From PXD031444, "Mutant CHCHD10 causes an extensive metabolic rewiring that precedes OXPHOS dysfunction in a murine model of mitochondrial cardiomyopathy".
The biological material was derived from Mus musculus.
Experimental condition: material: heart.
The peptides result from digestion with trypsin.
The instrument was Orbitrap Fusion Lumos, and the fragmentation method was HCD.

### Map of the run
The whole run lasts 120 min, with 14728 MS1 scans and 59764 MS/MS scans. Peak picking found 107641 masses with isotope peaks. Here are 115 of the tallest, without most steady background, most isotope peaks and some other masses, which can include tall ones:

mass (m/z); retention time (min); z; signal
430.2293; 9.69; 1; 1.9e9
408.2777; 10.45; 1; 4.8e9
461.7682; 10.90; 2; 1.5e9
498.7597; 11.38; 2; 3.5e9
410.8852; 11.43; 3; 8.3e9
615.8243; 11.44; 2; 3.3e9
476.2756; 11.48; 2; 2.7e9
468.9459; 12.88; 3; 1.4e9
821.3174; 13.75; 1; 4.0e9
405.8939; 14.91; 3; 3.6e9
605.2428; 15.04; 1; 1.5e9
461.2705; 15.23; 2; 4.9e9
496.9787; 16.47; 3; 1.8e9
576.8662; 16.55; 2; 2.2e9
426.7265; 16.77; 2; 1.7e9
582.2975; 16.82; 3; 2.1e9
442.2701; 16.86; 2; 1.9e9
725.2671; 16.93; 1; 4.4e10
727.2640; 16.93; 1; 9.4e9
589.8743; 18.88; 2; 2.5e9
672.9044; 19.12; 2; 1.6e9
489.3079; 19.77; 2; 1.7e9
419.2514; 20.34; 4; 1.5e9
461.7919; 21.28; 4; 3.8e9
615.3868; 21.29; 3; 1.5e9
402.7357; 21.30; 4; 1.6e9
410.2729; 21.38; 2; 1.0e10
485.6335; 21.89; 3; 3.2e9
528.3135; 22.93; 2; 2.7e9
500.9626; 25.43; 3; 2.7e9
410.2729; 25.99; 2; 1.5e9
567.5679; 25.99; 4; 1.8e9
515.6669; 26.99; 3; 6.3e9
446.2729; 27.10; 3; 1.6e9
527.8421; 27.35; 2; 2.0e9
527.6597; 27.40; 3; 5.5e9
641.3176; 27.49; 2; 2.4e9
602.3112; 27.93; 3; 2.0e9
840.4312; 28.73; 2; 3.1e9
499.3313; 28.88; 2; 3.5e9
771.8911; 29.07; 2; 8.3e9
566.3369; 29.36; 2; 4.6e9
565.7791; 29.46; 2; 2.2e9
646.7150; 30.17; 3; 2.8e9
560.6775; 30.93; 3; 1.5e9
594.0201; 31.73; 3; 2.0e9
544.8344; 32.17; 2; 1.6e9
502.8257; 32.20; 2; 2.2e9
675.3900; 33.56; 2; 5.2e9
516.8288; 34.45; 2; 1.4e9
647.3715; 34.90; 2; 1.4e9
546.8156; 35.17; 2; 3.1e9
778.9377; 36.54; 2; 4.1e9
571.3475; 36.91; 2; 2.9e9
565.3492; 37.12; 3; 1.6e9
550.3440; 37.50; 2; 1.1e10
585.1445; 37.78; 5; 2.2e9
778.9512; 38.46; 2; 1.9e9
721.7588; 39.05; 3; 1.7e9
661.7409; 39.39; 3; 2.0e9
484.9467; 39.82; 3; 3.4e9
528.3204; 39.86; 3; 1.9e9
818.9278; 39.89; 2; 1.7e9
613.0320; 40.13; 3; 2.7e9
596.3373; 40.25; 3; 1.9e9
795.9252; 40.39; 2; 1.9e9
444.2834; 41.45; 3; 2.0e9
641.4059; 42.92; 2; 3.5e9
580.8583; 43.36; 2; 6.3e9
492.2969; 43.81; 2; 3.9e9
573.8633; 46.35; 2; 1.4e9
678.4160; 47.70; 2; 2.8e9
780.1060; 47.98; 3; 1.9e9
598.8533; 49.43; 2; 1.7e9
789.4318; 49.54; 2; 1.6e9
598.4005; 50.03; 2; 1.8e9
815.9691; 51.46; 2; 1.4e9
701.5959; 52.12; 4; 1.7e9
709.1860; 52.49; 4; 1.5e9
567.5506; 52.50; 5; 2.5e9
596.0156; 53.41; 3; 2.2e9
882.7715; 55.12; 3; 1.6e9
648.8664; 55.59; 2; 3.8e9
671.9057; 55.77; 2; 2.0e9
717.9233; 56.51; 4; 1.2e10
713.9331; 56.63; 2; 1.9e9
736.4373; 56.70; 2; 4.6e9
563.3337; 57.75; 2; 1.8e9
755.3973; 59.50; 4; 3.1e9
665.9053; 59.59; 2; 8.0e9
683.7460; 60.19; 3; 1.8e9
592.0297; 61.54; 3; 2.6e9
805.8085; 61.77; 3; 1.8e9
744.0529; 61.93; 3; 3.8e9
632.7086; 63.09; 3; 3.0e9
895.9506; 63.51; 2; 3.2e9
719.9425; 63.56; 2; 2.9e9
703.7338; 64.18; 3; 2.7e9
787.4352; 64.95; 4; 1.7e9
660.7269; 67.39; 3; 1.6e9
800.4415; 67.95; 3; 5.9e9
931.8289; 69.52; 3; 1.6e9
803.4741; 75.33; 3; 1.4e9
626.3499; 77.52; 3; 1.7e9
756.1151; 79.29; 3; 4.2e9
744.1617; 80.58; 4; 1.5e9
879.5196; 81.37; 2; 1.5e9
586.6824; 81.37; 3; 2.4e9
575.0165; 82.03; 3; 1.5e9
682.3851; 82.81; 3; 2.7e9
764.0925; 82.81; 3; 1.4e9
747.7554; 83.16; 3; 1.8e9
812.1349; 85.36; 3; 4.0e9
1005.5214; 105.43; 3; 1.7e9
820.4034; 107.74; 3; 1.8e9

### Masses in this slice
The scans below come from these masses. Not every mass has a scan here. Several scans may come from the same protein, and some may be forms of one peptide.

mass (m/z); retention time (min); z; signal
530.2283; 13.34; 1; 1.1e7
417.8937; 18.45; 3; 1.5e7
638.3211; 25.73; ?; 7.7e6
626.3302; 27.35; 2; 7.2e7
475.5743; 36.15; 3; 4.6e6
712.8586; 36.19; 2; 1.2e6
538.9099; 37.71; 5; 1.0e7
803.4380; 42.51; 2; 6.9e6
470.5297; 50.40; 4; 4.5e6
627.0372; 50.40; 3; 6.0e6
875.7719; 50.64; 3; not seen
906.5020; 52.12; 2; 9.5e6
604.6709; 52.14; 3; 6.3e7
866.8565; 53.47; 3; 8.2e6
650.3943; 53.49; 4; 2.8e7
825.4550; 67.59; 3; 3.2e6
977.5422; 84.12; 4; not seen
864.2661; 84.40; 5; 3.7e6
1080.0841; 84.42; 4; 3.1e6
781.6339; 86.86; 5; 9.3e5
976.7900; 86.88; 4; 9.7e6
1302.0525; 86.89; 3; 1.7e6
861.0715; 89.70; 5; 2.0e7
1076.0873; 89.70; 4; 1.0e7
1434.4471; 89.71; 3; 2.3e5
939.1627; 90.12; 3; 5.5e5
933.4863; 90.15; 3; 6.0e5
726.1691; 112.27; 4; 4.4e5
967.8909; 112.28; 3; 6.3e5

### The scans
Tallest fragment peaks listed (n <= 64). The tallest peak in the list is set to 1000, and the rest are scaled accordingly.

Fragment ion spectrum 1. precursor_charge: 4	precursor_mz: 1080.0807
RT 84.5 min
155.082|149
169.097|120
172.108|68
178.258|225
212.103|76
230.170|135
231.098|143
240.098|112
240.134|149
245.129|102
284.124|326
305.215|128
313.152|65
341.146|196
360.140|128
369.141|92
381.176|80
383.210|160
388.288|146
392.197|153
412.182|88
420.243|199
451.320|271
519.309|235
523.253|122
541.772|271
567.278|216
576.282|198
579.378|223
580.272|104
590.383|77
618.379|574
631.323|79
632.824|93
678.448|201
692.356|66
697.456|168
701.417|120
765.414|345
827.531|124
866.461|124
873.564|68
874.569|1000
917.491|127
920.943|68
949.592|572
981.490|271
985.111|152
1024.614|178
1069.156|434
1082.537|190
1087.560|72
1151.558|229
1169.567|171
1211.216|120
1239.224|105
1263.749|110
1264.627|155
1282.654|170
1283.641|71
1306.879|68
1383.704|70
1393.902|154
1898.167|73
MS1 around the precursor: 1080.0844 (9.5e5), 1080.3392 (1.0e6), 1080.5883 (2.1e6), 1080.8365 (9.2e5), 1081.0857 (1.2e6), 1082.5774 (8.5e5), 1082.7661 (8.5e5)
Fragment assignments:
155.08,int. GP
169.10,int. PA
212.10,int. GPG
231.10,int. TE
240.13,int. PAA
245.13,int. PF
284.12,int. PGE
305.22,cleaved tag
341.15,int. GPGE
360.14,int. TEE
381.18,int. PGEP
392.20,int. PFF
420.24,b1
451.32,y1
519.31,b2
523.25,int. PGEPAA
579.38,y2
590.38,a3
618.38,b3
631.32,int. PAAPFF
678.45,y3
697.46,y7++
701.42,b4-CH4SO
765.41,b4
827.53,y9++
866.46,b5
874.57,y5
917.49,b6-CH4SO
949.59,y11++
981.49,b6
985.11,y12++
1024.61,int. PFFISK[TMTpro]
1069.16,y14++
1082.54,b7
1151.56,b8-H2O
1169.57,b8
1239.22,y18++
1282.65,b9
1306.88,y6
1383.70,b10
1393.90,y7
1898.17,y11
What it could be:
#1 [TMTpro]-DVVM[Oxidation]TDTSITEEQAGPGEPAAPFFISK[TMTpro]PVVQK[TMTpro], probability 90%
From: Titin (Ttn, A2ASS6)

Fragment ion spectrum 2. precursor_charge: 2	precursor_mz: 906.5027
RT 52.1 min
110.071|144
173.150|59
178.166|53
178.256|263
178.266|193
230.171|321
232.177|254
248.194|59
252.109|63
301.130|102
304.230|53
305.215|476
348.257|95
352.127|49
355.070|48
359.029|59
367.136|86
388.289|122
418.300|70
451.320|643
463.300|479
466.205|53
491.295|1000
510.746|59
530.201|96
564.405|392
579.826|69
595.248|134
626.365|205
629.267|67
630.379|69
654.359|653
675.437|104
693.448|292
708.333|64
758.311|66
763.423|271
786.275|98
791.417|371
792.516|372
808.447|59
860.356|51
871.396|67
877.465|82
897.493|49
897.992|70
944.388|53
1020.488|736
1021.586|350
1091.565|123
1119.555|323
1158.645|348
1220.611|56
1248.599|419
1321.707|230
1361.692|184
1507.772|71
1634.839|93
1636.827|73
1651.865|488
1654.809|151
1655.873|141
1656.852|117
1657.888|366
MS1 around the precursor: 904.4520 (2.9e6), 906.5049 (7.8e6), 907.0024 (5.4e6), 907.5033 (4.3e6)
Fragment assignments:
110.07,immonium H
252.11,int. HN
301.13,int. YH
305.22,cleaved tag
367.14,int. HND
451.32,y1
463.30,a1
466.21,int. HNDV
491.30,b1
510.75,b5++
530.20,int. YHND
564.41,y2
579.83,y7++
626.37,a2
654.36,b2
675.44,y3-H2O
693.45,y3
763.42,a3
791.42,b3
792.52,y4
897.49,parent-H2O++
897.99,parent-NH3++
1020.49,b5
1021.59,y6
1091.57,a6
1119.56,b6
1158.65,y7
1220.61,a7
1248.60,b7
1321.71,y8
1361.69,b8
What it could be:
#1 [TMTpro]-WYHNDVELK[TMTpro], probability 99%
From: Titin (Ttn, A2ASS6)

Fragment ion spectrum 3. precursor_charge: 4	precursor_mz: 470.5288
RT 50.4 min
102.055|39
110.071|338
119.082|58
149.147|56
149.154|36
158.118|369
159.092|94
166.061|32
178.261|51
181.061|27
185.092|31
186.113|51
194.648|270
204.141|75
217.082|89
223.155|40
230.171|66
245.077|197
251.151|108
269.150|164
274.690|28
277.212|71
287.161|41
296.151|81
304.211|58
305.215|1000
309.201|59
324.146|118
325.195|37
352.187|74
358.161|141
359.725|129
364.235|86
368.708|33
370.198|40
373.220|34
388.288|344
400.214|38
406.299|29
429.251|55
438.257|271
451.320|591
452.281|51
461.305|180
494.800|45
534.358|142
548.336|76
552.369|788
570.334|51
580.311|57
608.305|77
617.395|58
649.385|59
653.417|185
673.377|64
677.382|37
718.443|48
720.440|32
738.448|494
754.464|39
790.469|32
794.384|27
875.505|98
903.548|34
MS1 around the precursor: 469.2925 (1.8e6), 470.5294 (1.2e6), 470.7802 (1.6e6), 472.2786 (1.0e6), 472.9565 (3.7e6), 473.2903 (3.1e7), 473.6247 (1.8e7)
Fragment assignments:
102.06,immonium E
110.07,immonium H
159.09,immonium W
305.22,cleaved tag
325.20,b3++
358.16,int. DEL
364.24,int. LLH
429.25,y4-H2O++
438.26,y4++
451.32,y1
494.80,y5++
534.36,b2
552.37,y2
649.39,b3
673.38,y8++
677.38,int. K[TMTpro]DE
720.44,y3-H2O
738.45,y3
790.47,int. K[TMTpro]DEL
875.51,y4
What it could be:
#1 TK[TMTpro]DELLHWTK[TMTpro], probability 99%
From: Titin (Ttn, A2ASS6)

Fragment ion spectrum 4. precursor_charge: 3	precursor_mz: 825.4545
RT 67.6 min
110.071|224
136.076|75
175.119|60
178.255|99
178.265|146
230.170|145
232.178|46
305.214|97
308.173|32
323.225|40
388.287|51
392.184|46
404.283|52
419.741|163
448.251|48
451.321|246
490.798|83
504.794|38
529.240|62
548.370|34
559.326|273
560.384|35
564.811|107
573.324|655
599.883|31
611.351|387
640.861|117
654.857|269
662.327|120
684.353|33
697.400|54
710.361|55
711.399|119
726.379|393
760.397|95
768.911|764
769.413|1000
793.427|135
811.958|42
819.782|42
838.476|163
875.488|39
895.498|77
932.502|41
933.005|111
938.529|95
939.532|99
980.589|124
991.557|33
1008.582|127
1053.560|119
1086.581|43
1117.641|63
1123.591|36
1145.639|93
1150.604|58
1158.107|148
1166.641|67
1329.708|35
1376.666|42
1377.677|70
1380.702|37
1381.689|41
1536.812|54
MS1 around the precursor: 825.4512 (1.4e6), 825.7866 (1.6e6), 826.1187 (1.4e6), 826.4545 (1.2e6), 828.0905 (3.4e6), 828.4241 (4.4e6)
Fragment assignments:
110.07,immonium H
136.08,immonium Y
305.21,cleaved tag
308.17,int. GIH
392.18,int. YLD
404.28,b1
419.74,b4++
448.25,b5++
451.32,y1
504.79,b6++
529.24,int. HYLD
560.38,b2
564.81,b7-NH3++
573.32,b7++
611.35,y2
654.86,b8++
711.40,b9++
726.38,y3
760.40,b10-NH3++
768.91,b10++
769.41,b10++ 13C
819.78,parent-NH3+++
838.48,b4
895.50,b5
932.50,b13++
938.53,y5
939.53,y5 13C
980.59,a6
991.56,b6-NH3
1008.58,b6
1053.56,y6
1117.64,a7
1145.64,b7
1166.64,y7
1329.71,y8
1536.81,b10
What it could be:
#1 [TMTpro]-VRYDGIHYLDIVDC[Carbamidomethyl]K[TMTpro], probability 99%
From: Titin (Ttn, A2ASS6)

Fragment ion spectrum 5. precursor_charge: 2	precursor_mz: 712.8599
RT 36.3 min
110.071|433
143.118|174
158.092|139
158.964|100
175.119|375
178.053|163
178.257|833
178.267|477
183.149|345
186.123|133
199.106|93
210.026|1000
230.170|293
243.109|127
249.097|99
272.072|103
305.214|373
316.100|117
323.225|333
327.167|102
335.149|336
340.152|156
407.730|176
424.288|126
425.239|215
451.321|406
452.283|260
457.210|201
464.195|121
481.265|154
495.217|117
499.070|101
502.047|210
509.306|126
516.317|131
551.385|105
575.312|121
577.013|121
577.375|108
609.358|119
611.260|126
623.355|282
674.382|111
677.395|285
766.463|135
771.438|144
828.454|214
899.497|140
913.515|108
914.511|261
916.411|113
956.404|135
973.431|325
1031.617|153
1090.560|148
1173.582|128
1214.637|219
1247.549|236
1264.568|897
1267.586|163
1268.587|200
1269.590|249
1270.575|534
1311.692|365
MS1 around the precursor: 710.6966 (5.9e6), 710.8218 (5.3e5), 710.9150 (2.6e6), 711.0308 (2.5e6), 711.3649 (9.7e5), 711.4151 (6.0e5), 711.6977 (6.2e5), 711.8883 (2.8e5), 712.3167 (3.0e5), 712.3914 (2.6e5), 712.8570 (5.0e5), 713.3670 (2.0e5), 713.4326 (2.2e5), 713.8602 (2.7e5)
Fragment assignments:
110.07,immonium H
158.09,y1-NH3
175.12,y1
305.21,cleaved tag
335.15,y2
407.73,b5++
424.29,a1
452.28,b1
464.20,y3
481.27,b6++
509.31,b2
611.26,y4
677.40,b4
916.41,y7
956.40,y8-NH3
973.43,y8
1090.56,b7
What it could be:
#1 [TMTpro]-FGPAHFEC[Carbamidomethyl]R, probability 99%
From: Titin (Ttn, A2ASS6)

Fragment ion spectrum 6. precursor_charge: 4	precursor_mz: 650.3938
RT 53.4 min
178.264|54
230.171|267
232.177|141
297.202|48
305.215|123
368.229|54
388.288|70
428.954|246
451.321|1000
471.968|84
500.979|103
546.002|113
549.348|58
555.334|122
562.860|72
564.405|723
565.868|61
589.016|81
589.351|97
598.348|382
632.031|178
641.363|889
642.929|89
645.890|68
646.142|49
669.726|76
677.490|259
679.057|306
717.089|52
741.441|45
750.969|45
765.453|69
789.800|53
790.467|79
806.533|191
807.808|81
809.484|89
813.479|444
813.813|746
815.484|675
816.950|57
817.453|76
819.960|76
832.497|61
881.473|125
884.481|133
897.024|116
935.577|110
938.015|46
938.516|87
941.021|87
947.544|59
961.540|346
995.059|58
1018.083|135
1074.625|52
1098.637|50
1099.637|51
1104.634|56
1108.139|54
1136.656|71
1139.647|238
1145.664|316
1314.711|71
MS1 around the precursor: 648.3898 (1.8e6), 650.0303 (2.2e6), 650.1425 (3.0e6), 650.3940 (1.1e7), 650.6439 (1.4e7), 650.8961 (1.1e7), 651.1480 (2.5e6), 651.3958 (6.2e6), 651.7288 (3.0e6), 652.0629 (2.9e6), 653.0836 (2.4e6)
Fragment assignments:
305.22,cleaved tag
428.95,b3+++
451.32,y1
471.97,b4+++
500.98,b5+++
555.33,b6+++
564.41,y2
598.35,b7+++
641.36,b8+++
642.93,b3++
645.89,parent-H2O++++
646.14,parent-NH3++++
677.49,y3
679.06,b9+++
750.97,b5++
806.53,y4
832.50,b6++
897.02,b7++
935.58,y5
961.54,b8++
1018.08,b9++
1074.63,b10++
1098.64,y6
1099.64,y6 13C
1314.71,y8
What it could be:
#1 [TMTpro]-K[TMTpro]K[TMTpro]DESYEELLK[TMTpro], probability 99%
From: Titin (Ttn, A2ASS6)

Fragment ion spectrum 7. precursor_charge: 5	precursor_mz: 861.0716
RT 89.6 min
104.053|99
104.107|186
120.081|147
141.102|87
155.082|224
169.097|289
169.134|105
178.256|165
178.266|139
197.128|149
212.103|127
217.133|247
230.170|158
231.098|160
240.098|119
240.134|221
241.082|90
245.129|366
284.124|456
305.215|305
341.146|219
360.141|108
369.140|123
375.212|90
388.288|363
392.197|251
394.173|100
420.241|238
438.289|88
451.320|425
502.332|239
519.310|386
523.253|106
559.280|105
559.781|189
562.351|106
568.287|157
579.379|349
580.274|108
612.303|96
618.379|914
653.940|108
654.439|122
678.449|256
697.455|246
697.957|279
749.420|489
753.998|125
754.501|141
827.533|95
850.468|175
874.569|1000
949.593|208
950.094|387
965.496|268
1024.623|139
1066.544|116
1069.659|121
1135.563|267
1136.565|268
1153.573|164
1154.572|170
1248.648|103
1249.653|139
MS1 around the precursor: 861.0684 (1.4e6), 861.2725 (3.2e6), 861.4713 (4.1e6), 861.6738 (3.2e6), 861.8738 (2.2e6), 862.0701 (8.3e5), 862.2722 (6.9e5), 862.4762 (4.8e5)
Against scan 1, this peptide measures about 15.97 Da lighter. Shared peaks include scan 1's b3, y1, y2, y3, y5, y7++, y9++ and y11++. Moved by the same mass: that scan's b6 to 965.50, b7 to 1066.54, b8 to 1153.57.
Fragment assignments:
104.05,immonium M
120.08,immonium F
141.10,int. PA-CO
155.08,int. GP
169.10,int. PA
169.13,int. PV-CO
197.13,int. PV
212.10,int. GPG
217.13,int. PF-CO
231.10,int. TE
240.13,int. PAA
245.13,int. PF
284.12,int. PGE
305.22,cleaved tag
341.15,int. GPGE
360.14,int. TEE
392.20,int. PFF
420.24,b1
451.32,y1
519.31,b2
523.25,int. PGEPAA
562.35,y2-NH3
579.38,y2
618.38,b3
653.94,y6++
654.44,y6++ 13C
678.45,y3
697.46,y7++
697.96,y7++ 13C
749.42,b4
754.00,y8++
754.50,y8++ 13C
827.53,y9++
850.47,b5
874.57,y5
949.59,y11++
950.09,y11++ 13C
965.50,b6
1024.62,int. PFFISK[TMTpro]
1066.54,b7
1135.56,b8-H2O
1136.57,b8-H2O 13C
1153.57,b8
1154.57,b8 13C
1248.65,b9-H2O
1249.65,b9-H2O 13C
What it could be:
#1 [TMTpro]-DVVMTDTSITEEQAGPGEPAAPFFISK[TMTpro]PVVQK[TMTpro], probability 99%
From: Titin (Ttn, A2ASS6)

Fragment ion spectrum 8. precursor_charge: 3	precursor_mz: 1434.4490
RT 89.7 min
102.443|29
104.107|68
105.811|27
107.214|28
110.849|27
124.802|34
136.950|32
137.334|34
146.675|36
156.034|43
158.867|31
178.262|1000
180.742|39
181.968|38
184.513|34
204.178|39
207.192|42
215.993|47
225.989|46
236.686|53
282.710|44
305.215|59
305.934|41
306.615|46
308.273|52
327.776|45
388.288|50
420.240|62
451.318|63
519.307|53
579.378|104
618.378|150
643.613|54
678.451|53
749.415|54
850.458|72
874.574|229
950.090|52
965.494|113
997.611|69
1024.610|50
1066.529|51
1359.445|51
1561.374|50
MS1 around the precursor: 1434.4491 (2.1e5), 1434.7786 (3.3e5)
The same neutral mass as scan 7, at another charge and at about the same time. Shared peaks include that scan's b4, b5, b6, b7, y1, y2, y3 and y5.
Fragment assignments:
305.22,cleaved tag
420.24,b1
451.32,y1
519.31,b2
579.38,y2
618.38,b3
678.45,y3
749.42,b4
850.46,b5
874.57,y5
965.49,b6
1024.61,int. PFFISK[TMTpro]
1066.53,b7
What it could be:
#1 [TMTpro]-DVVMTDTSITEEQAGPGEPAAPFFISK[TMTpro]PVVQK[TMTpro], probability 90%
From: Titin (Ttn, A2ASS6)

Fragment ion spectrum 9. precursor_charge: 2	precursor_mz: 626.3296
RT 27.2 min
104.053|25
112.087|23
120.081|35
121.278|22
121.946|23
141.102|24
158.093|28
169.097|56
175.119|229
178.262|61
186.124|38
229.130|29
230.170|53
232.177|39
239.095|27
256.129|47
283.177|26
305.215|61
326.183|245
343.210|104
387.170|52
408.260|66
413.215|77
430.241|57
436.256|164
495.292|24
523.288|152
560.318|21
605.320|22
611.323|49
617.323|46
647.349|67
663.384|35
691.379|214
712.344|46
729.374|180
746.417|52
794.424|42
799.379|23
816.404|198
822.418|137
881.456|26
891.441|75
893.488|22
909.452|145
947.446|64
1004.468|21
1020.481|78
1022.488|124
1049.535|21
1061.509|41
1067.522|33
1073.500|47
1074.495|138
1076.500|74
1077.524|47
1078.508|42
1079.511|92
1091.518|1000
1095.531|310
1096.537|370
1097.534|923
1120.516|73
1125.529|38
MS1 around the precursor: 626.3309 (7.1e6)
Fragment assignments:
104.05,immonium M
112.09,immonium R-NH3
158.09,y1-NH3
175.12,y1
229.13,y2-NH3
256.13,int. SPA
305.22,cleaved tag
326.18,y3-NH3
343.21,y3
387.17,int. SPAM
408.26,a1
413.22,y4-NH3
430.24,y4
436.26,b1
495.29,a2
523.29,b2
617.32,parent-H2O++
663.38,a4
691.38,b4
712.34,y7-NH3
729.37,y7
794.42,a5
799.38,y8-NH3
816.40,y8
822.42,b5
881.46,a6
891.44,b6-H2O
909.45,b6
What it could be:
#1 [TMTpro]-MSPAMSPAR, probability 99%
From: Titin (Ttn, A2ASS6)

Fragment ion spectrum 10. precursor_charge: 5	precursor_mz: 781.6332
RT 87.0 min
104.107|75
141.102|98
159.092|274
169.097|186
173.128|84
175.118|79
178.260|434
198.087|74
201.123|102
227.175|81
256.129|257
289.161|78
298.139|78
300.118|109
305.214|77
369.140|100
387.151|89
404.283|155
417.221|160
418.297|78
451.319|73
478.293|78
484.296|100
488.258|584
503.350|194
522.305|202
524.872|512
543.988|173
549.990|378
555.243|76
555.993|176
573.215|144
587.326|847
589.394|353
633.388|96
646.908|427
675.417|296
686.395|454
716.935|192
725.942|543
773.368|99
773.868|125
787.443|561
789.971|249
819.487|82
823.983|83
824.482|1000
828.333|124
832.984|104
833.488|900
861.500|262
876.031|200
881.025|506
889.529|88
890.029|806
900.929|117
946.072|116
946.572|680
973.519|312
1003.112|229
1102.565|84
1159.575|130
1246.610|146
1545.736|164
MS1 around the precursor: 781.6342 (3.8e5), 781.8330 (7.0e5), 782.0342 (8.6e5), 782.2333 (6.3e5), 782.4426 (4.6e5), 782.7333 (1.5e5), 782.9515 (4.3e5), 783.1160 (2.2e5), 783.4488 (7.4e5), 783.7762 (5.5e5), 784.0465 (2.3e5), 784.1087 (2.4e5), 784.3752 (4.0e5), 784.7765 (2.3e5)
Fragment assignments:
141.10,int. PA-CO
159.09,immonium W
169.10,int. PA
173.13,int. SL-CO
175.12,y1
201.12,int. SL
227.18,int. LI
256.13,int. PAS
289.16,y2
300.12,int. PSD
305.21,cleaved tag
387.15,int. SPSD
404.28,b1
417.22,y3
488.26,y4
503.35,b2
524.87,b4++
555.24,int. PASPSD
573.22,int. PSDSGE
587.33,y5
589.39,b5++
646.91,b6++
675.42,b7++
686.40,y6
716.94,b8-H2O++
725.94,b8++
773.37,y14++
773.87,y14++ 13C
787.44,y7
789.97,b9++
824.48,b10-H2O++
833.49,b10++
881.03,b11-H2O++
890.03,b11++
900.93,y17++
946.57,b12++
973.52,y8
1003.11,b13++
1102.57,y9
1159.58,y10
1246.61,y11
1545.74,y14
What it could be:
#1 [TMTpro]-VVIK[TMTpro]EDGTQSLIIVPASPSDSGEWTVVAQNR, probability 99%
From: Titin (Ttn, A2ASS6)

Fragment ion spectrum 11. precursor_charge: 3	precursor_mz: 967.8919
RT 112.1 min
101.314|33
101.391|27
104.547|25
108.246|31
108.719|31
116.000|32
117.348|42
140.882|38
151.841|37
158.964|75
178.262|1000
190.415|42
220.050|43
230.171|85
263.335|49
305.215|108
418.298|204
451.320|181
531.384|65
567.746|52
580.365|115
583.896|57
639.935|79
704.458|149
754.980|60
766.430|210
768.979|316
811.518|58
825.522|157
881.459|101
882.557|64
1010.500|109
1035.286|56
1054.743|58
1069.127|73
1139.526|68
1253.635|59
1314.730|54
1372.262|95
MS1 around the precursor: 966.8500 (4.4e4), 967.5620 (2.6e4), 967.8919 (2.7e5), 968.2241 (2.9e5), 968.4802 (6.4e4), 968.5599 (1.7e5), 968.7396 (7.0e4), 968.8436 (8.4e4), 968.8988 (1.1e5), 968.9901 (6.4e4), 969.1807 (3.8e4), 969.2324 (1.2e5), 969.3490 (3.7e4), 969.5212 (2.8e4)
Fragment assignments:
305.22,cleaved tag
418.30,b1
451.32,y1
531.38,b2
580.37,y2
639.94,b6++
704.46,b7++
766.43,y4
768.98,b8++
825.52,b9++
881.46,y5
1010.50,y6
1139.53,y7
What it could be:
#1 [TMTpro]-IIK[TMTpro]TTLEELLEEDGEEK[TMTpro], probability 99%
From: Titin (Ttn, A2ASS6)

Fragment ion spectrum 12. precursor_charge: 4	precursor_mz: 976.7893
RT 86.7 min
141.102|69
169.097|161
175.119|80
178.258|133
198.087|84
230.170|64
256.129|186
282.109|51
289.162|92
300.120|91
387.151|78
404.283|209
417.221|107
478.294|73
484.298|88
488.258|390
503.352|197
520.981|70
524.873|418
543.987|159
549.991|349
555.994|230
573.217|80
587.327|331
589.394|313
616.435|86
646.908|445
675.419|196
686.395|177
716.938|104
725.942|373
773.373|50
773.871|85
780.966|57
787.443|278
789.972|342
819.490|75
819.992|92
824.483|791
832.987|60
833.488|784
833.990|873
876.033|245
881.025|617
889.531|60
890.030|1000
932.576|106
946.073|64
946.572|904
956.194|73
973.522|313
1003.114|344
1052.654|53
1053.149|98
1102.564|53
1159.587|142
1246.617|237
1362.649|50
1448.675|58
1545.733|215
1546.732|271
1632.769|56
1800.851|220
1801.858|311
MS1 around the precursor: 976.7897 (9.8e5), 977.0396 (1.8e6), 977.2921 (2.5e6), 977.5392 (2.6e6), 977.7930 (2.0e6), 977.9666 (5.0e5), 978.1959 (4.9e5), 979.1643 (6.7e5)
Same neutral mass as scan 10, at another charge and at about the same time. Shared peaks include that scan's y6, y7, y8, y9, y10, y11, y14 and y14++.
Fragment assignments:
141.10,int. PA-CO
169.10,int. PA
175.12,y1
256.13,int. PAS
282.11,int. PSD-H2O
289.16,y2
300.12,int. PSD
387.15,int. SPSD
404.28,b1
417.22,y3
488.26,y4
503.35,b2
524.87,b4++
573.22,int. PSDSGE
587.33,y5
589.39,b5++
616.44,b3
646.91,b6++
675.42,b7++
686.40,y6
716.94,b8-H2O++
725.94,b8++
773.37,y14++
773.87,y14++ 13C
780.97,b9-H2O++
787.44,y7
789.97,b9++
824.48,b10-H2O++
833.49,b10++
833.99,b10++ 13C
881.03,b11-H2O++
890.03,b11++
946.57,b12++
973.52,y8
1003.11,b13++
1052.65,b14++
1053.15,b14++ 13C
1102.56,y9
1159.59,y10
1246.62,y11
1448.68,y13
1545.73,y14
1546.73,y14 13C
1632.77,y15
1800.85,y17
1801.86,y17 13C
What it could be:
#1 [TMTpro]-VVIK[TMTpro]EDGTQSLIIVPASPSDSGEWTVVAQNR, probability 99%
From: Titin (Ttn, A2ASS6)

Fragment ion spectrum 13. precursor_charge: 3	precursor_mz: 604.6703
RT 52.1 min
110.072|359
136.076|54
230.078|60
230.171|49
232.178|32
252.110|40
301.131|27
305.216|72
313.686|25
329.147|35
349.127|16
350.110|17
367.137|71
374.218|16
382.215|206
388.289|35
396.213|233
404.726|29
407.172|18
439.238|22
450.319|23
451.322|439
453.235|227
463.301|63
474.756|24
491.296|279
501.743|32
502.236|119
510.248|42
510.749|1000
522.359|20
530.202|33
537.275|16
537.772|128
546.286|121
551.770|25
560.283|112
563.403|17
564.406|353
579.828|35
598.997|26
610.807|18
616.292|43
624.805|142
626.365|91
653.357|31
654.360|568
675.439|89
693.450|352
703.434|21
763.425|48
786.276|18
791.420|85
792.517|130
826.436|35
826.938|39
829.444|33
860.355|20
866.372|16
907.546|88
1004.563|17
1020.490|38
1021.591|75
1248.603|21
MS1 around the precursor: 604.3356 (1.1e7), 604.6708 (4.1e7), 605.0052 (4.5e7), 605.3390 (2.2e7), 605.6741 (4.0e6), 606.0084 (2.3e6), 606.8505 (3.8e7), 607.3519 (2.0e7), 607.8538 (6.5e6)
The same neutral mass as scan 2, at another charge and at about the same time. Recurring here: scan 2's b5++, b7, y1, y2, y3, y4, y6 and y7++.
Fragment assignments:
110.07,immonium H
136.08,immonium Y
230.08,int. ND
252.11,int. HN
301.13,int. YH
305.22,cleaved tag
329.15,int. NDV
367.14,int. HND
396.21,b3++
451.32,y1
453.24,b4++
463.30,a1
491.30,b1
501.74,b5-H2O++
502.24,b5-NH3++
510.75,b5++
530.20,int. YHND
551.77,b6-NH3++
560.28,b6++
564.41,y2
579.83,y7++
599.00,parent-NH3+++
616.29,b7-NH3++
624.81,b7++
626.37,a2
654.36,b2
675.44,y3-H2O
693.45,y3
763.43,a3
791.42,b3
792.52,y4
907.55,y5
1004.56,y6-NH3
1020.49,b5
1021.59,y6
1248.60,b7
What it could be:
#1 [TMTpro]-WYHNDVELK[TMTpro], probability 99%
From: Titin (Ttn, A2ASS6)

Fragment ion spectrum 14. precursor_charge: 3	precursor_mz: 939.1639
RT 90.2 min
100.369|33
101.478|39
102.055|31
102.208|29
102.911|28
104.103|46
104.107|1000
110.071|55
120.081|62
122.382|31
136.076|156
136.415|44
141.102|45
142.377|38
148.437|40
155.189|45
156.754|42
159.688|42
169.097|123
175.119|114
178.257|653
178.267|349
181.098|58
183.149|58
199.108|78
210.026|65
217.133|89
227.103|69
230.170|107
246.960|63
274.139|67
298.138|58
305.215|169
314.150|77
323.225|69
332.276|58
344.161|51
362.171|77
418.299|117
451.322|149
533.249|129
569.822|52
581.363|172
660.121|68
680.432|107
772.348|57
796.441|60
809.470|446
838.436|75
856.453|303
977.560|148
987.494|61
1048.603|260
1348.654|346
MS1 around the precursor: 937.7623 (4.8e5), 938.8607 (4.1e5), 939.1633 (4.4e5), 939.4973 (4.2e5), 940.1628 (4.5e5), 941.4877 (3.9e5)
Fragment assignments:
102.06,immonium E
120.08,immonium F
136.08,immonium Y
175.12,y1
298.14,int. EPA
305.22,cleaved tag
344.16,int. PTY-H2O
362.17,int. PTY
418.30,b1
581.36,b2
680.43,b3
809.47,b4
838.44,y8-H2O
856.45,y8
977.56,b6
987.49,y9
1048.60,b7
1348.65,y12
What it could be:
#1 [TMTpro]-LYVEPAAP[Oxidation]FSAPTYMPTPEAVSR via the M+1 peak, probability 75%
From: Titin (Ttn, A2ASS6), if the peptide is right

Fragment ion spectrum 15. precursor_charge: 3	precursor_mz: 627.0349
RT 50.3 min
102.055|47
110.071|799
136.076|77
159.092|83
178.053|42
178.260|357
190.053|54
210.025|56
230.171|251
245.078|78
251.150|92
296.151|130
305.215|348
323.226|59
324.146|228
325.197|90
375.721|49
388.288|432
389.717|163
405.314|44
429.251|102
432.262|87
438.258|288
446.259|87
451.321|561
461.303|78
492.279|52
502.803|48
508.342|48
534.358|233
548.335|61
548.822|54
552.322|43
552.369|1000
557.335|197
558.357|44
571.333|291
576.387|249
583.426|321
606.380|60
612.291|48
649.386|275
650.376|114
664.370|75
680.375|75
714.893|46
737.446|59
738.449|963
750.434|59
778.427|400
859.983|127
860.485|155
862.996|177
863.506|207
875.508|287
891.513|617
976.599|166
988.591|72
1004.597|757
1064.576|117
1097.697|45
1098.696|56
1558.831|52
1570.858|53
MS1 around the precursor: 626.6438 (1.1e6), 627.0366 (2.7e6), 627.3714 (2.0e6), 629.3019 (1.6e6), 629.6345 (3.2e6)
The same neutral mass as scan 3, at another charge and at about the same time. Shared peaks include scan 3's b2, b3, b3++, y1, y2, y3, y4 and y4++.
Fragment assignments:
102.06,immonium E
110.07,immonium H
159.09,immonium W
245.08,int. DE
251.15,int. LH
296.15,int. HW-CO
305.22,cleaved tag
324.15,int. HW
325.20,b3++
389.72,b4++
429.25,y4-H2O++
438.26,y4++
446.26,b5++
451.32,y1
502.80,b6++
534.36,b2
548.34,int. K[TMTpro]D
552.37,y2
571.33,b7++
649.39,b3
664.37,b8++
714.89,b9++
738.45,y3
750.43,a4
778.43,b4
875.51,y4
891.51,b5
976.60,a6
988.59,y5
1004.60,b6
What it could be:
#1 TK[TMTpro]DELLHWTK[TMTpro], probability 99%
From: Titin (Ttn, A2ASS6)

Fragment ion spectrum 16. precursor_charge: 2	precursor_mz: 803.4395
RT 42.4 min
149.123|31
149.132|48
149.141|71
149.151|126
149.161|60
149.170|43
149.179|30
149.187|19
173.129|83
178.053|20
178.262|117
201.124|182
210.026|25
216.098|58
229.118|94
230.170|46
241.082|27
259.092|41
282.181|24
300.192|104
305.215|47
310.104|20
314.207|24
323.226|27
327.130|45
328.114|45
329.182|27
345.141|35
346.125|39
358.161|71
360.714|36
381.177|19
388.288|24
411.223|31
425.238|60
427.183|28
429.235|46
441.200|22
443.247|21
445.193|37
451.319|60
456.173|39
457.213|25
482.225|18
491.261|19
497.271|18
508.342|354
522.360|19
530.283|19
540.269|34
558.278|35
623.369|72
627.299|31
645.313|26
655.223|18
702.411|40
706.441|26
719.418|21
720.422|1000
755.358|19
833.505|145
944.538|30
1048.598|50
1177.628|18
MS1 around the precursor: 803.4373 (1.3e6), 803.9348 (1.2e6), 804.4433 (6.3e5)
Fragment assignments:
173.13,a2
201.12,b2
216.10,int. SQ
229.12,int. VE
241.08,int. EE-H2O
259.09,int. EE
282.18,b3-H2O
300.19,b3
305.22,cleaved tag
327.13,int. ESQ-H2O
328.11,int. EES-H2O
329.18,int. SQL
345.14,int. ESQ
346.13,int. EES
358.16,int. VEE
411.22,b4-H2O
429.24,b4
445.19,int. VEES
451.32,y1
508.34,y2
530.28,a5
540.27,b5-H2O
558.28,b5
623.37,y3
627.30,b6-H2O
645.31,b6
702.41,y4-H2O
720.42,y4
755.36,b7-H2O
833.51,y5
944.54,y6-NH3
1048.60,y7
What it could be:
#1 SLVEESQLPDGK[TMTpro], probability 99%
From: Titin (Ttn, A2ASS6)

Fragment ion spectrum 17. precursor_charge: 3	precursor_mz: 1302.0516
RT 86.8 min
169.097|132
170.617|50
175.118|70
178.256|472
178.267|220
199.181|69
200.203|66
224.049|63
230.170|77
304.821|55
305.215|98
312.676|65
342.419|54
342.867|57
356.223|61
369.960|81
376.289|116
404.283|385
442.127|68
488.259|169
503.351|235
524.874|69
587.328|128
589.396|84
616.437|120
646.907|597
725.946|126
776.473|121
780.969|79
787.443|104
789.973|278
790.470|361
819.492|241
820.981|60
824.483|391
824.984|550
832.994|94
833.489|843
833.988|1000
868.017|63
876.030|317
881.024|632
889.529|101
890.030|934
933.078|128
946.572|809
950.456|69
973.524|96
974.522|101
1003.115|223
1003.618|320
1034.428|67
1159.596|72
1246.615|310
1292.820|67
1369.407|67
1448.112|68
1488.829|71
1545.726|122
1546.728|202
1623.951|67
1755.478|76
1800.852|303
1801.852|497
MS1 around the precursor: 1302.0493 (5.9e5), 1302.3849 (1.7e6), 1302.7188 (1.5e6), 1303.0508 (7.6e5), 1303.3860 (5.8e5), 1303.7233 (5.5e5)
The same neutral mass as scan 10, in a different charge state and at about the same time. Recurring here: that scan's y1, y4, y5, y7, y8, y10, y11 and y14.
Fragment assignments:
169.10,int. PA
175.12,y1
305.22,cleaved tag
376.29,a1
404.28,b1
488.26,y4
503.35,b2
524.87,b4++
587.33,y5
589.40,b5++
616.44,b3
646.91,b6++
725.95,b8++
780.97,b9-H2O++
787.44,y7
789.97,b9++
790.47,int. IK[TMTpro]ED
824.48,b10-H2O++
824.98,b10-H2O++ 13C
833.49,b10++
833.99,b10++ 13C
881.02,b11-H2O++
890.03,b11++
946.57,b12++
973.52,y8
974.52,y8 13C
1003.12,b13++
1003.62,b13++ 13C
1159.60,y10
1246.62,y11
1292.82,b6
1545.73,y14
1546.73,y14 13C
1800.85,y17
1801.85,y17 13C
What it could be:
#1 [TMTpro]-VVIK[TMTpro]EDGTQSLIIVPASPSDSGEWTVVAQNR, probability 99%
From: Titin (Ttn, A2ASS6)

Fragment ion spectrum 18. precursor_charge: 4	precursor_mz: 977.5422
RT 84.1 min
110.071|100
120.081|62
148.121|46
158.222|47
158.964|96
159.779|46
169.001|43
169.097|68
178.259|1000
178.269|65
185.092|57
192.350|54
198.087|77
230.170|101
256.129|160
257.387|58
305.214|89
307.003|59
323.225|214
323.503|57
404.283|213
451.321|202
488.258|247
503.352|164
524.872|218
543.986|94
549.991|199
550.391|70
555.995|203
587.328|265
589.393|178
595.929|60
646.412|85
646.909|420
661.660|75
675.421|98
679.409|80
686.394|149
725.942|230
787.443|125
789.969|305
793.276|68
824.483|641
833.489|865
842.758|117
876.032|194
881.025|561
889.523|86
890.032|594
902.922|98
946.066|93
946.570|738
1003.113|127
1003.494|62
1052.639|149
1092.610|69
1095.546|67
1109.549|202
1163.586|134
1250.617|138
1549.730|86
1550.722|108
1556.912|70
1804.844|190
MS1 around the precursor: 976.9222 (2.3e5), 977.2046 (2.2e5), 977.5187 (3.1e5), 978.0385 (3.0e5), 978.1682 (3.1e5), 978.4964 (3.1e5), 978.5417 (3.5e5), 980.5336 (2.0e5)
Fragment assignments:
169.10,int. PA
185.09,int. SP
256.13,int. PAS
305.21,cleaved tag
404.28,b1
488.26,y4
503.35,b2
524.87,b4++
587.33,y5
589.39,b5++
646.91,b6++
675.42,b7++
686.39,y6
725.94,b8++
787.44,y7
789.97,b9++
824.48,b10-H2O++
833.49,b10++
881.03,b11-H2O++
890.03,b11++
946.57,b12++
1003.11,b13++
1052.64,b14++
What it could be:
#1 [TMTpro]-VVIK[TMTpro]EDGTQSLIIVPASPSDSGEWTVVAQNR via the M+3 peak, probability 99%
From: Titin (Ttn, A2ASS6)

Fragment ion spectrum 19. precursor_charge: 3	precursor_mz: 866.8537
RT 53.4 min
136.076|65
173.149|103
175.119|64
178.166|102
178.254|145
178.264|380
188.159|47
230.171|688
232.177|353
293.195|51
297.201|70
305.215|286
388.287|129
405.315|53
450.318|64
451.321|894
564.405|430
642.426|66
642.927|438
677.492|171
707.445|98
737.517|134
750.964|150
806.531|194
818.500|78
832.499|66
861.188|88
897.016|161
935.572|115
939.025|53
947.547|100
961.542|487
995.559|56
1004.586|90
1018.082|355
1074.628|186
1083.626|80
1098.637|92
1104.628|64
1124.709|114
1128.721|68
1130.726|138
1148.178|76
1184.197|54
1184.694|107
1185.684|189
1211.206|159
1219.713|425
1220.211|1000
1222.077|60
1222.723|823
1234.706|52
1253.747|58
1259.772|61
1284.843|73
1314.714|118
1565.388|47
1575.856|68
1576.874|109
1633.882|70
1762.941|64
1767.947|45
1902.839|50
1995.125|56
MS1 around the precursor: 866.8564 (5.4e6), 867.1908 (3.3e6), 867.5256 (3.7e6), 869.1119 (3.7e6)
Same neutral mass as scan 6, at another charge and at about the same time. Recurring here: that scan's b10++, y1, y2, y3, y4, y5, y6 and y8.
Fragment assignments:
136.08,immonium Y
305.22,cleaved tag
451.32,y1
564.41,y2
642.93,b3++
677.49,y3
707.45,b4++
737.52,b1
750.96,b5++
806.53,y4
832.50,b6++
861.19,parent-NH3+++
897.02,b7++
935.57,y5
961.54,b8++
1018.08,b9++
1074.63,b10++
1098.64,y6
1284.84,b3
1314.71,y8
What it could be:
#1 [TMTpro]-K[TMTpro]K[TMTpro]DESYEELLK[TMTpro], probability 99%
From: Titin (Ttn, A2ASS6)

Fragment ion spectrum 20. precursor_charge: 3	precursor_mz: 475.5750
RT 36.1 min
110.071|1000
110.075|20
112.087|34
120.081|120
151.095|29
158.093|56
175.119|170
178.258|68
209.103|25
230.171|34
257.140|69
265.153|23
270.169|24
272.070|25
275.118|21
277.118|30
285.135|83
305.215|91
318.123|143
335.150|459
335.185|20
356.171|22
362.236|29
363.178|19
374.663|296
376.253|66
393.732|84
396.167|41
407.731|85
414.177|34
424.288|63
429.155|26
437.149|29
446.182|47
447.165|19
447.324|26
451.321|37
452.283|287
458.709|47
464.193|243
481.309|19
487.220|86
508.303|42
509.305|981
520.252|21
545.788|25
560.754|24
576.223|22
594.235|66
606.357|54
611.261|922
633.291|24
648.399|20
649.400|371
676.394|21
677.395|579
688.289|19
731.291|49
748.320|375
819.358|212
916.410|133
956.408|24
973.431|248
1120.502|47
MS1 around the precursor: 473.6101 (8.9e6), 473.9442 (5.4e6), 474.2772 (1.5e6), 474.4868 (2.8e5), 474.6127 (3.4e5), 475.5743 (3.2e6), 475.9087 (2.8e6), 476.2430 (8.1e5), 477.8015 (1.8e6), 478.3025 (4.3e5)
The same neutral mass as scan 5, in a different charge state and at about the same time. Shared peaks include scan 5's b4, b5++, y1, y2, y3, y4, y7 and y8.
Fragment assignments:
110.07,immonium H
112.09,immonium R-NH3
120.08,immonium F
158.09,y1-NH3
175.12,y1
209.10,int. AH
257.14,int. HF-CO
277.12,int. FE
285.14,int. HF
305.22,cleaved tag
318.12,y2-NH3
335.15,y2
356.17,int. AHF
363.18,int. GPAH
374.66,y5++
396.17,int. HFE-H2O
407.73,b5++
414.18,int. HFE
424.29,a1
437.15,int. FEC[Carbamidomethyl]
446.18,y3-H2O
447.17,y3-NH3
452.28,b1
458.71,y7++
464.19,y3
481.31,a2
487.22,y8++
509.31,b2
545.79,b7++
594.24,y4-NH3
606.36,b3
611.26,y4
649.40,a4
677.40,b4
731.29,y5-NH3
748.32,y5
819.36,y6
916.41,y7
956.41,y8-NH3
973.43,y8
What it could be:
#1 [TMTpro]-FGPAHFEC[Carbamidomethyl]R, probability 99%
From: Titin (Ttn, A2ASS6)

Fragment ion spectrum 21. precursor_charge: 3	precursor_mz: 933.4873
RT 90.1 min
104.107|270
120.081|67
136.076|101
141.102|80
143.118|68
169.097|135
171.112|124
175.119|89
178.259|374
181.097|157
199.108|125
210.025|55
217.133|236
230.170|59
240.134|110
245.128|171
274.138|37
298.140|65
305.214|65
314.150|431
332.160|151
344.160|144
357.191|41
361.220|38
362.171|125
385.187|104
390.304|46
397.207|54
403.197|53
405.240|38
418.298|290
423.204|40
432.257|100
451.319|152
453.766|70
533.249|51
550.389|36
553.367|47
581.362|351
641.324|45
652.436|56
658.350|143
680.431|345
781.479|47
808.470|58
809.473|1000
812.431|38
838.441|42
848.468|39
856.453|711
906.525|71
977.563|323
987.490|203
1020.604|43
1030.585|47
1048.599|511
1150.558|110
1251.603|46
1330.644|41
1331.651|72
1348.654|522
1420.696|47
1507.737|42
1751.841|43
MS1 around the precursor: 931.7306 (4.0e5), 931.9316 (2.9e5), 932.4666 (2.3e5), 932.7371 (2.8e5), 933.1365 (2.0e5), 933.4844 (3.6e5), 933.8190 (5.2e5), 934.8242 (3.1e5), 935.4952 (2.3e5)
Fragment assignments:
120.08,immonium F
136.08,immonium Y
141.10,int. PA-CO
143.12,int. AV-CO
169.10,int. PA
171.11,int. AV
175.12,y1
181.10,int. PT-H2O
199.11,int. PT
217.13,int. PF-CO
240.13,int. PAA
245.13,int. PF
298.14,int. EPA
305.21,cleaved tag
314.15,int. PFS-H2O
332.16,int. PFS
344.16,int. PTY-H2O
361.22,y3
362.17,int. PTY
390.30,a1
397.21,int. VEPA
403.20,int. APFS
418.30,b1
432.26,y4
553.37,a2
581.36,b2
641.32,y6-NH3
652.44,a3
658.35,y6
680.43,b3
781.48,a4
809.47,b4
838.44,y8-H2O
856.45,y8
906.53,b5
977.56,b6
987.49,y9
1020.60,a7
1030.59,b7-H2O
1048.60,b7
1150.56,y10
1251.60,y11
1330.64,y12-H2O
1348.65,y12
What it could be:
#1 [TMTpro]-LYVEPAAPFSAPTYMPTPEAVSR, probability 99%
From: Titin (Ttn, A2ASS6)

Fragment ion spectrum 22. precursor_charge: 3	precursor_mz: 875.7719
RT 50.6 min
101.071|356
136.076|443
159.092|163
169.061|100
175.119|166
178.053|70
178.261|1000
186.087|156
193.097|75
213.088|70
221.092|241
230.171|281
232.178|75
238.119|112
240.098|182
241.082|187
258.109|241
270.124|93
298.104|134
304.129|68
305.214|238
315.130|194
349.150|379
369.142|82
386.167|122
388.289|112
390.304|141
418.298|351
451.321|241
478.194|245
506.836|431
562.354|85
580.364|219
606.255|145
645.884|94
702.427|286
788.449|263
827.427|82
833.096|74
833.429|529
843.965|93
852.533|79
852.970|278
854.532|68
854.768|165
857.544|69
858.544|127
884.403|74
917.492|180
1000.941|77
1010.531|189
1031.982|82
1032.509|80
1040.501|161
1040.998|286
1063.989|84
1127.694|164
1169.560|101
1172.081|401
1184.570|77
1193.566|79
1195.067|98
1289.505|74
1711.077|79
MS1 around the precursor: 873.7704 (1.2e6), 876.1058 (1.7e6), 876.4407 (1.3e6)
Fragment assignments:
101.07,immonium Q
136.08,immonium Y
159.09,immonium W
193.10,a2
221.09,b2
305.21,cleaved tag
315.13,int. GQE
349.15,b3
386.17,int. QEQ
451.32,y1
478.19,b4
506.84,y3++
562.35,y2-H2O
580.36,y2
606.26,b5
645.88,y5++
702.43,y6++
788.45,y8++
843.97,y9-H2O++
852.97,y9++
917.49,y10++
1010.53,y11++
1127.69,y4
What it could be:
#1 YGQEQWEEGDLYDK[TMTpro]EK[TMTpro], probability 99%
From: Titin (Ttn, A2ASS6)

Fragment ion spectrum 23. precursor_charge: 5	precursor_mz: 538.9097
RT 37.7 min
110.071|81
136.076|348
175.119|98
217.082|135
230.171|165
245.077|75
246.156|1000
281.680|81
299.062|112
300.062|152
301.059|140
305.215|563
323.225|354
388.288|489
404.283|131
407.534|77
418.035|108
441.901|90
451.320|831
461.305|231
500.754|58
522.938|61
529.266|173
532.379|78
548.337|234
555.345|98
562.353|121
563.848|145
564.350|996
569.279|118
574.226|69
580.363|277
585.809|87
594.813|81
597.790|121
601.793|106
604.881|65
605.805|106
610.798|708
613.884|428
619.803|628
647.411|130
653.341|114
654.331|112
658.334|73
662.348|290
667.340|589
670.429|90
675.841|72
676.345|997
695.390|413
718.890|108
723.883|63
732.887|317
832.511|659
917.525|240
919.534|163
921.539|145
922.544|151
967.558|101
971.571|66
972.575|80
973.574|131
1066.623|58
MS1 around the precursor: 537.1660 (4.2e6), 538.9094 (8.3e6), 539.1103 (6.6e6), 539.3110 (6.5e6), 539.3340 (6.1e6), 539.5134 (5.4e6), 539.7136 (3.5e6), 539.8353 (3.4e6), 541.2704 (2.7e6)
Fragment assignments:
110.07,immonium H
136.08,immonium Y
217.08,int. TD
245.08,int. DE
281.68,y2-H2O++
305.22,cleaved tag
451.32,y1
532.38,int. VK[TMTpro]
548.34,int. K[TMTpro]D
555.35,y4-H2O++
562.35,y2-H2O
564.35,y4++
569.28,b8++
580.36,y2
604.88,y5-H2O++
610.80,b9-H2O++
613.88,y5++
619.80,b9++
667.34,b10-H2O++
670.43,y6++
676.35,b10++
695.39,y3
723.88,b11-H2O++
732.89,b11++
What it could be:
#1 [TMTpro]-YGTDHTSATLIVK[TMTpro]DEK[TMTpro], probability 99%
From: Titin (Ttn, A2ASS6)

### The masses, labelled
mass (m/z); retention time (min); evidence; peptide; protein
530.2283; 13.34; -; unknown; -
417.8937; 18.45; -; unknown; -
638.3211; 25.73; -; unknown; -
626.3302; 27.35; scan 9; [TMTpro]-MSPAMSPAR; Ttn
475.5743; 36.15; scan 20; [TMTpro]-FGPAHFEC[Carbamidomethyl]R; Ttn
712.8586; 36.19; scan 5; [TMTpro]-FGPAHFEC[Carbamidomethyl]R; Ttn
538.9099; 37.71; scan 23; [TMTpro]-YGTDHTSATLIVK[TMTpro]DEK[TMTpro]; Ttn
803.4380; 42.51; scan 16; SLVEESQLPDGK[TMTpro]; Ttn
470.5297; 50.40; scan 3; TK[TMTpro]DELLHWTK[TMTpro]; Ttn
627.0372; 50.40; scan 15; TK[TMTpro]DELLHWTK[TMTpro]; Ttn
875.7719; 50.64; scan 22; YGQEQWEEGDLYDK[TMTpro]EK[TMTpro]; Ttn
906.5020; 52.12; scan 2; [TMTpro]-WYHNDVELK[TMTpro]; Ttn
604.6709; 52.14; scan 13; [TMTpro]-WYHNDVELK[TMTpro]; Ttn
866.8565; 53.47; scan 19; [TMTpro]-K[TMTpro]K[TMTpro]DESYEELLK[TMTpro]; Ttn
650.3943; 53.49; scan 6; [TMTpro]-K[TMTpro]K[TMTpro]DESYEELLK[TMTpro]; Ttn
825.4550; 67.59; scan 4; [TMTpro]-VRYDGIHYLDIVDC[Carbamidomethyl]K[TMTpro]; Ttn
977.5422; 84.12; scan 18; [TMTpro]-VVIK[TMTpro]EDGTQSLIIVPASPSDSGEWTVVAQNR via the M+3 peak; Ttn
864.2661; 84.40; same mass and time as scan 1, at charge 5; [TMTpro]-DVVM[Oxidation]TDTSITEEQAGPGEPAAPFFISK[TMTpro]PVVQK[TMTpro]; Ttn
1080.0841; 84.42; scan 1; [TMTpro]-DVVM[Oxidation]TDTSITEEQAGPGEPAAPFFISK[TMTpro]PVVQK[TMTpro]; Ttn
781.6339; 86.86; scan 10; [TMTpro]-VVIK[TMTpro]EDGTQSLIIVPASPSDSGEWTVVAQNR; Ttn
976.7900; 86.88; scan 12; [TMTpro]-VVIK[TMTpro]EDGTQSLIIVPASPSDSGEWTVVAQNR; Ttn
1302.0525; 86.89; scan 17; [TMTpro]-VVIK[TMTpro]EDGTQSLIIVPASPSDSGEWTVVAQNR; Ttn
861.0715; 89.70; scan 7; [TMTpro]-DVVMTDTSITEEQAGPGEPAAPFFISK[TMTpro]PVVQK[TMTpro]; Ttn
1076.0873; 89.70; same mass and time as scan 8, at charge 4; [TMTpro]-DVVMTDTSITEEQAGPGEPAAPFFISK[TMTpro]PVVQK[TMTpro]; Ttn
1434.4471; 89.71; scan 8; [TMTpro]-DVVMTDTSITEEQAGPGEPAAPFFISK[TMTpro]PVVQK[TMTpro]; Ttn
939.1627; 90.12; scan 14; [TMTpro]-LYVEPAAP[Oxidation]FSAPTYMPTPEAVSR via the M+1 peak (uncertain); Ttn, if the peptide is right
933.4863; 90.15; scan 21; [TMTpro]-LYVEPAAPFSAPTYMPTPEAVSR; Ttn
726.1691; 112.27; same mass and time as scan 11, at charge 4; [TMTpro]-IIK[TMTpro]TTLEELLEEDGEEK[TMTpro]; Ttn
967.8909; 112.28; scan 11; [TMTpro]-IIK[TMTpro]TTLEELLEEDGEEK[TMTpro]; Ttn

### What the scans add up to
- Scans 1, 2, 3, 4, 5, 6, 7, 8, 9, 10, 11, 12, 13, 15, 16, 17, 18, 19, 20, 21, 22 and 23: 13 peptides of Titin (Ttn, A2ASS6). These scans cover residues 1063-1094, 1264-1280, 1381-1403, 1419-1427, 1511-1541, 1690-1705, 1723-1731, 1789-1816, 1895-1909, 2028-2038, 2040-2049 and 2305-2313 of its 35213 residues. Scan 14 may belong here too.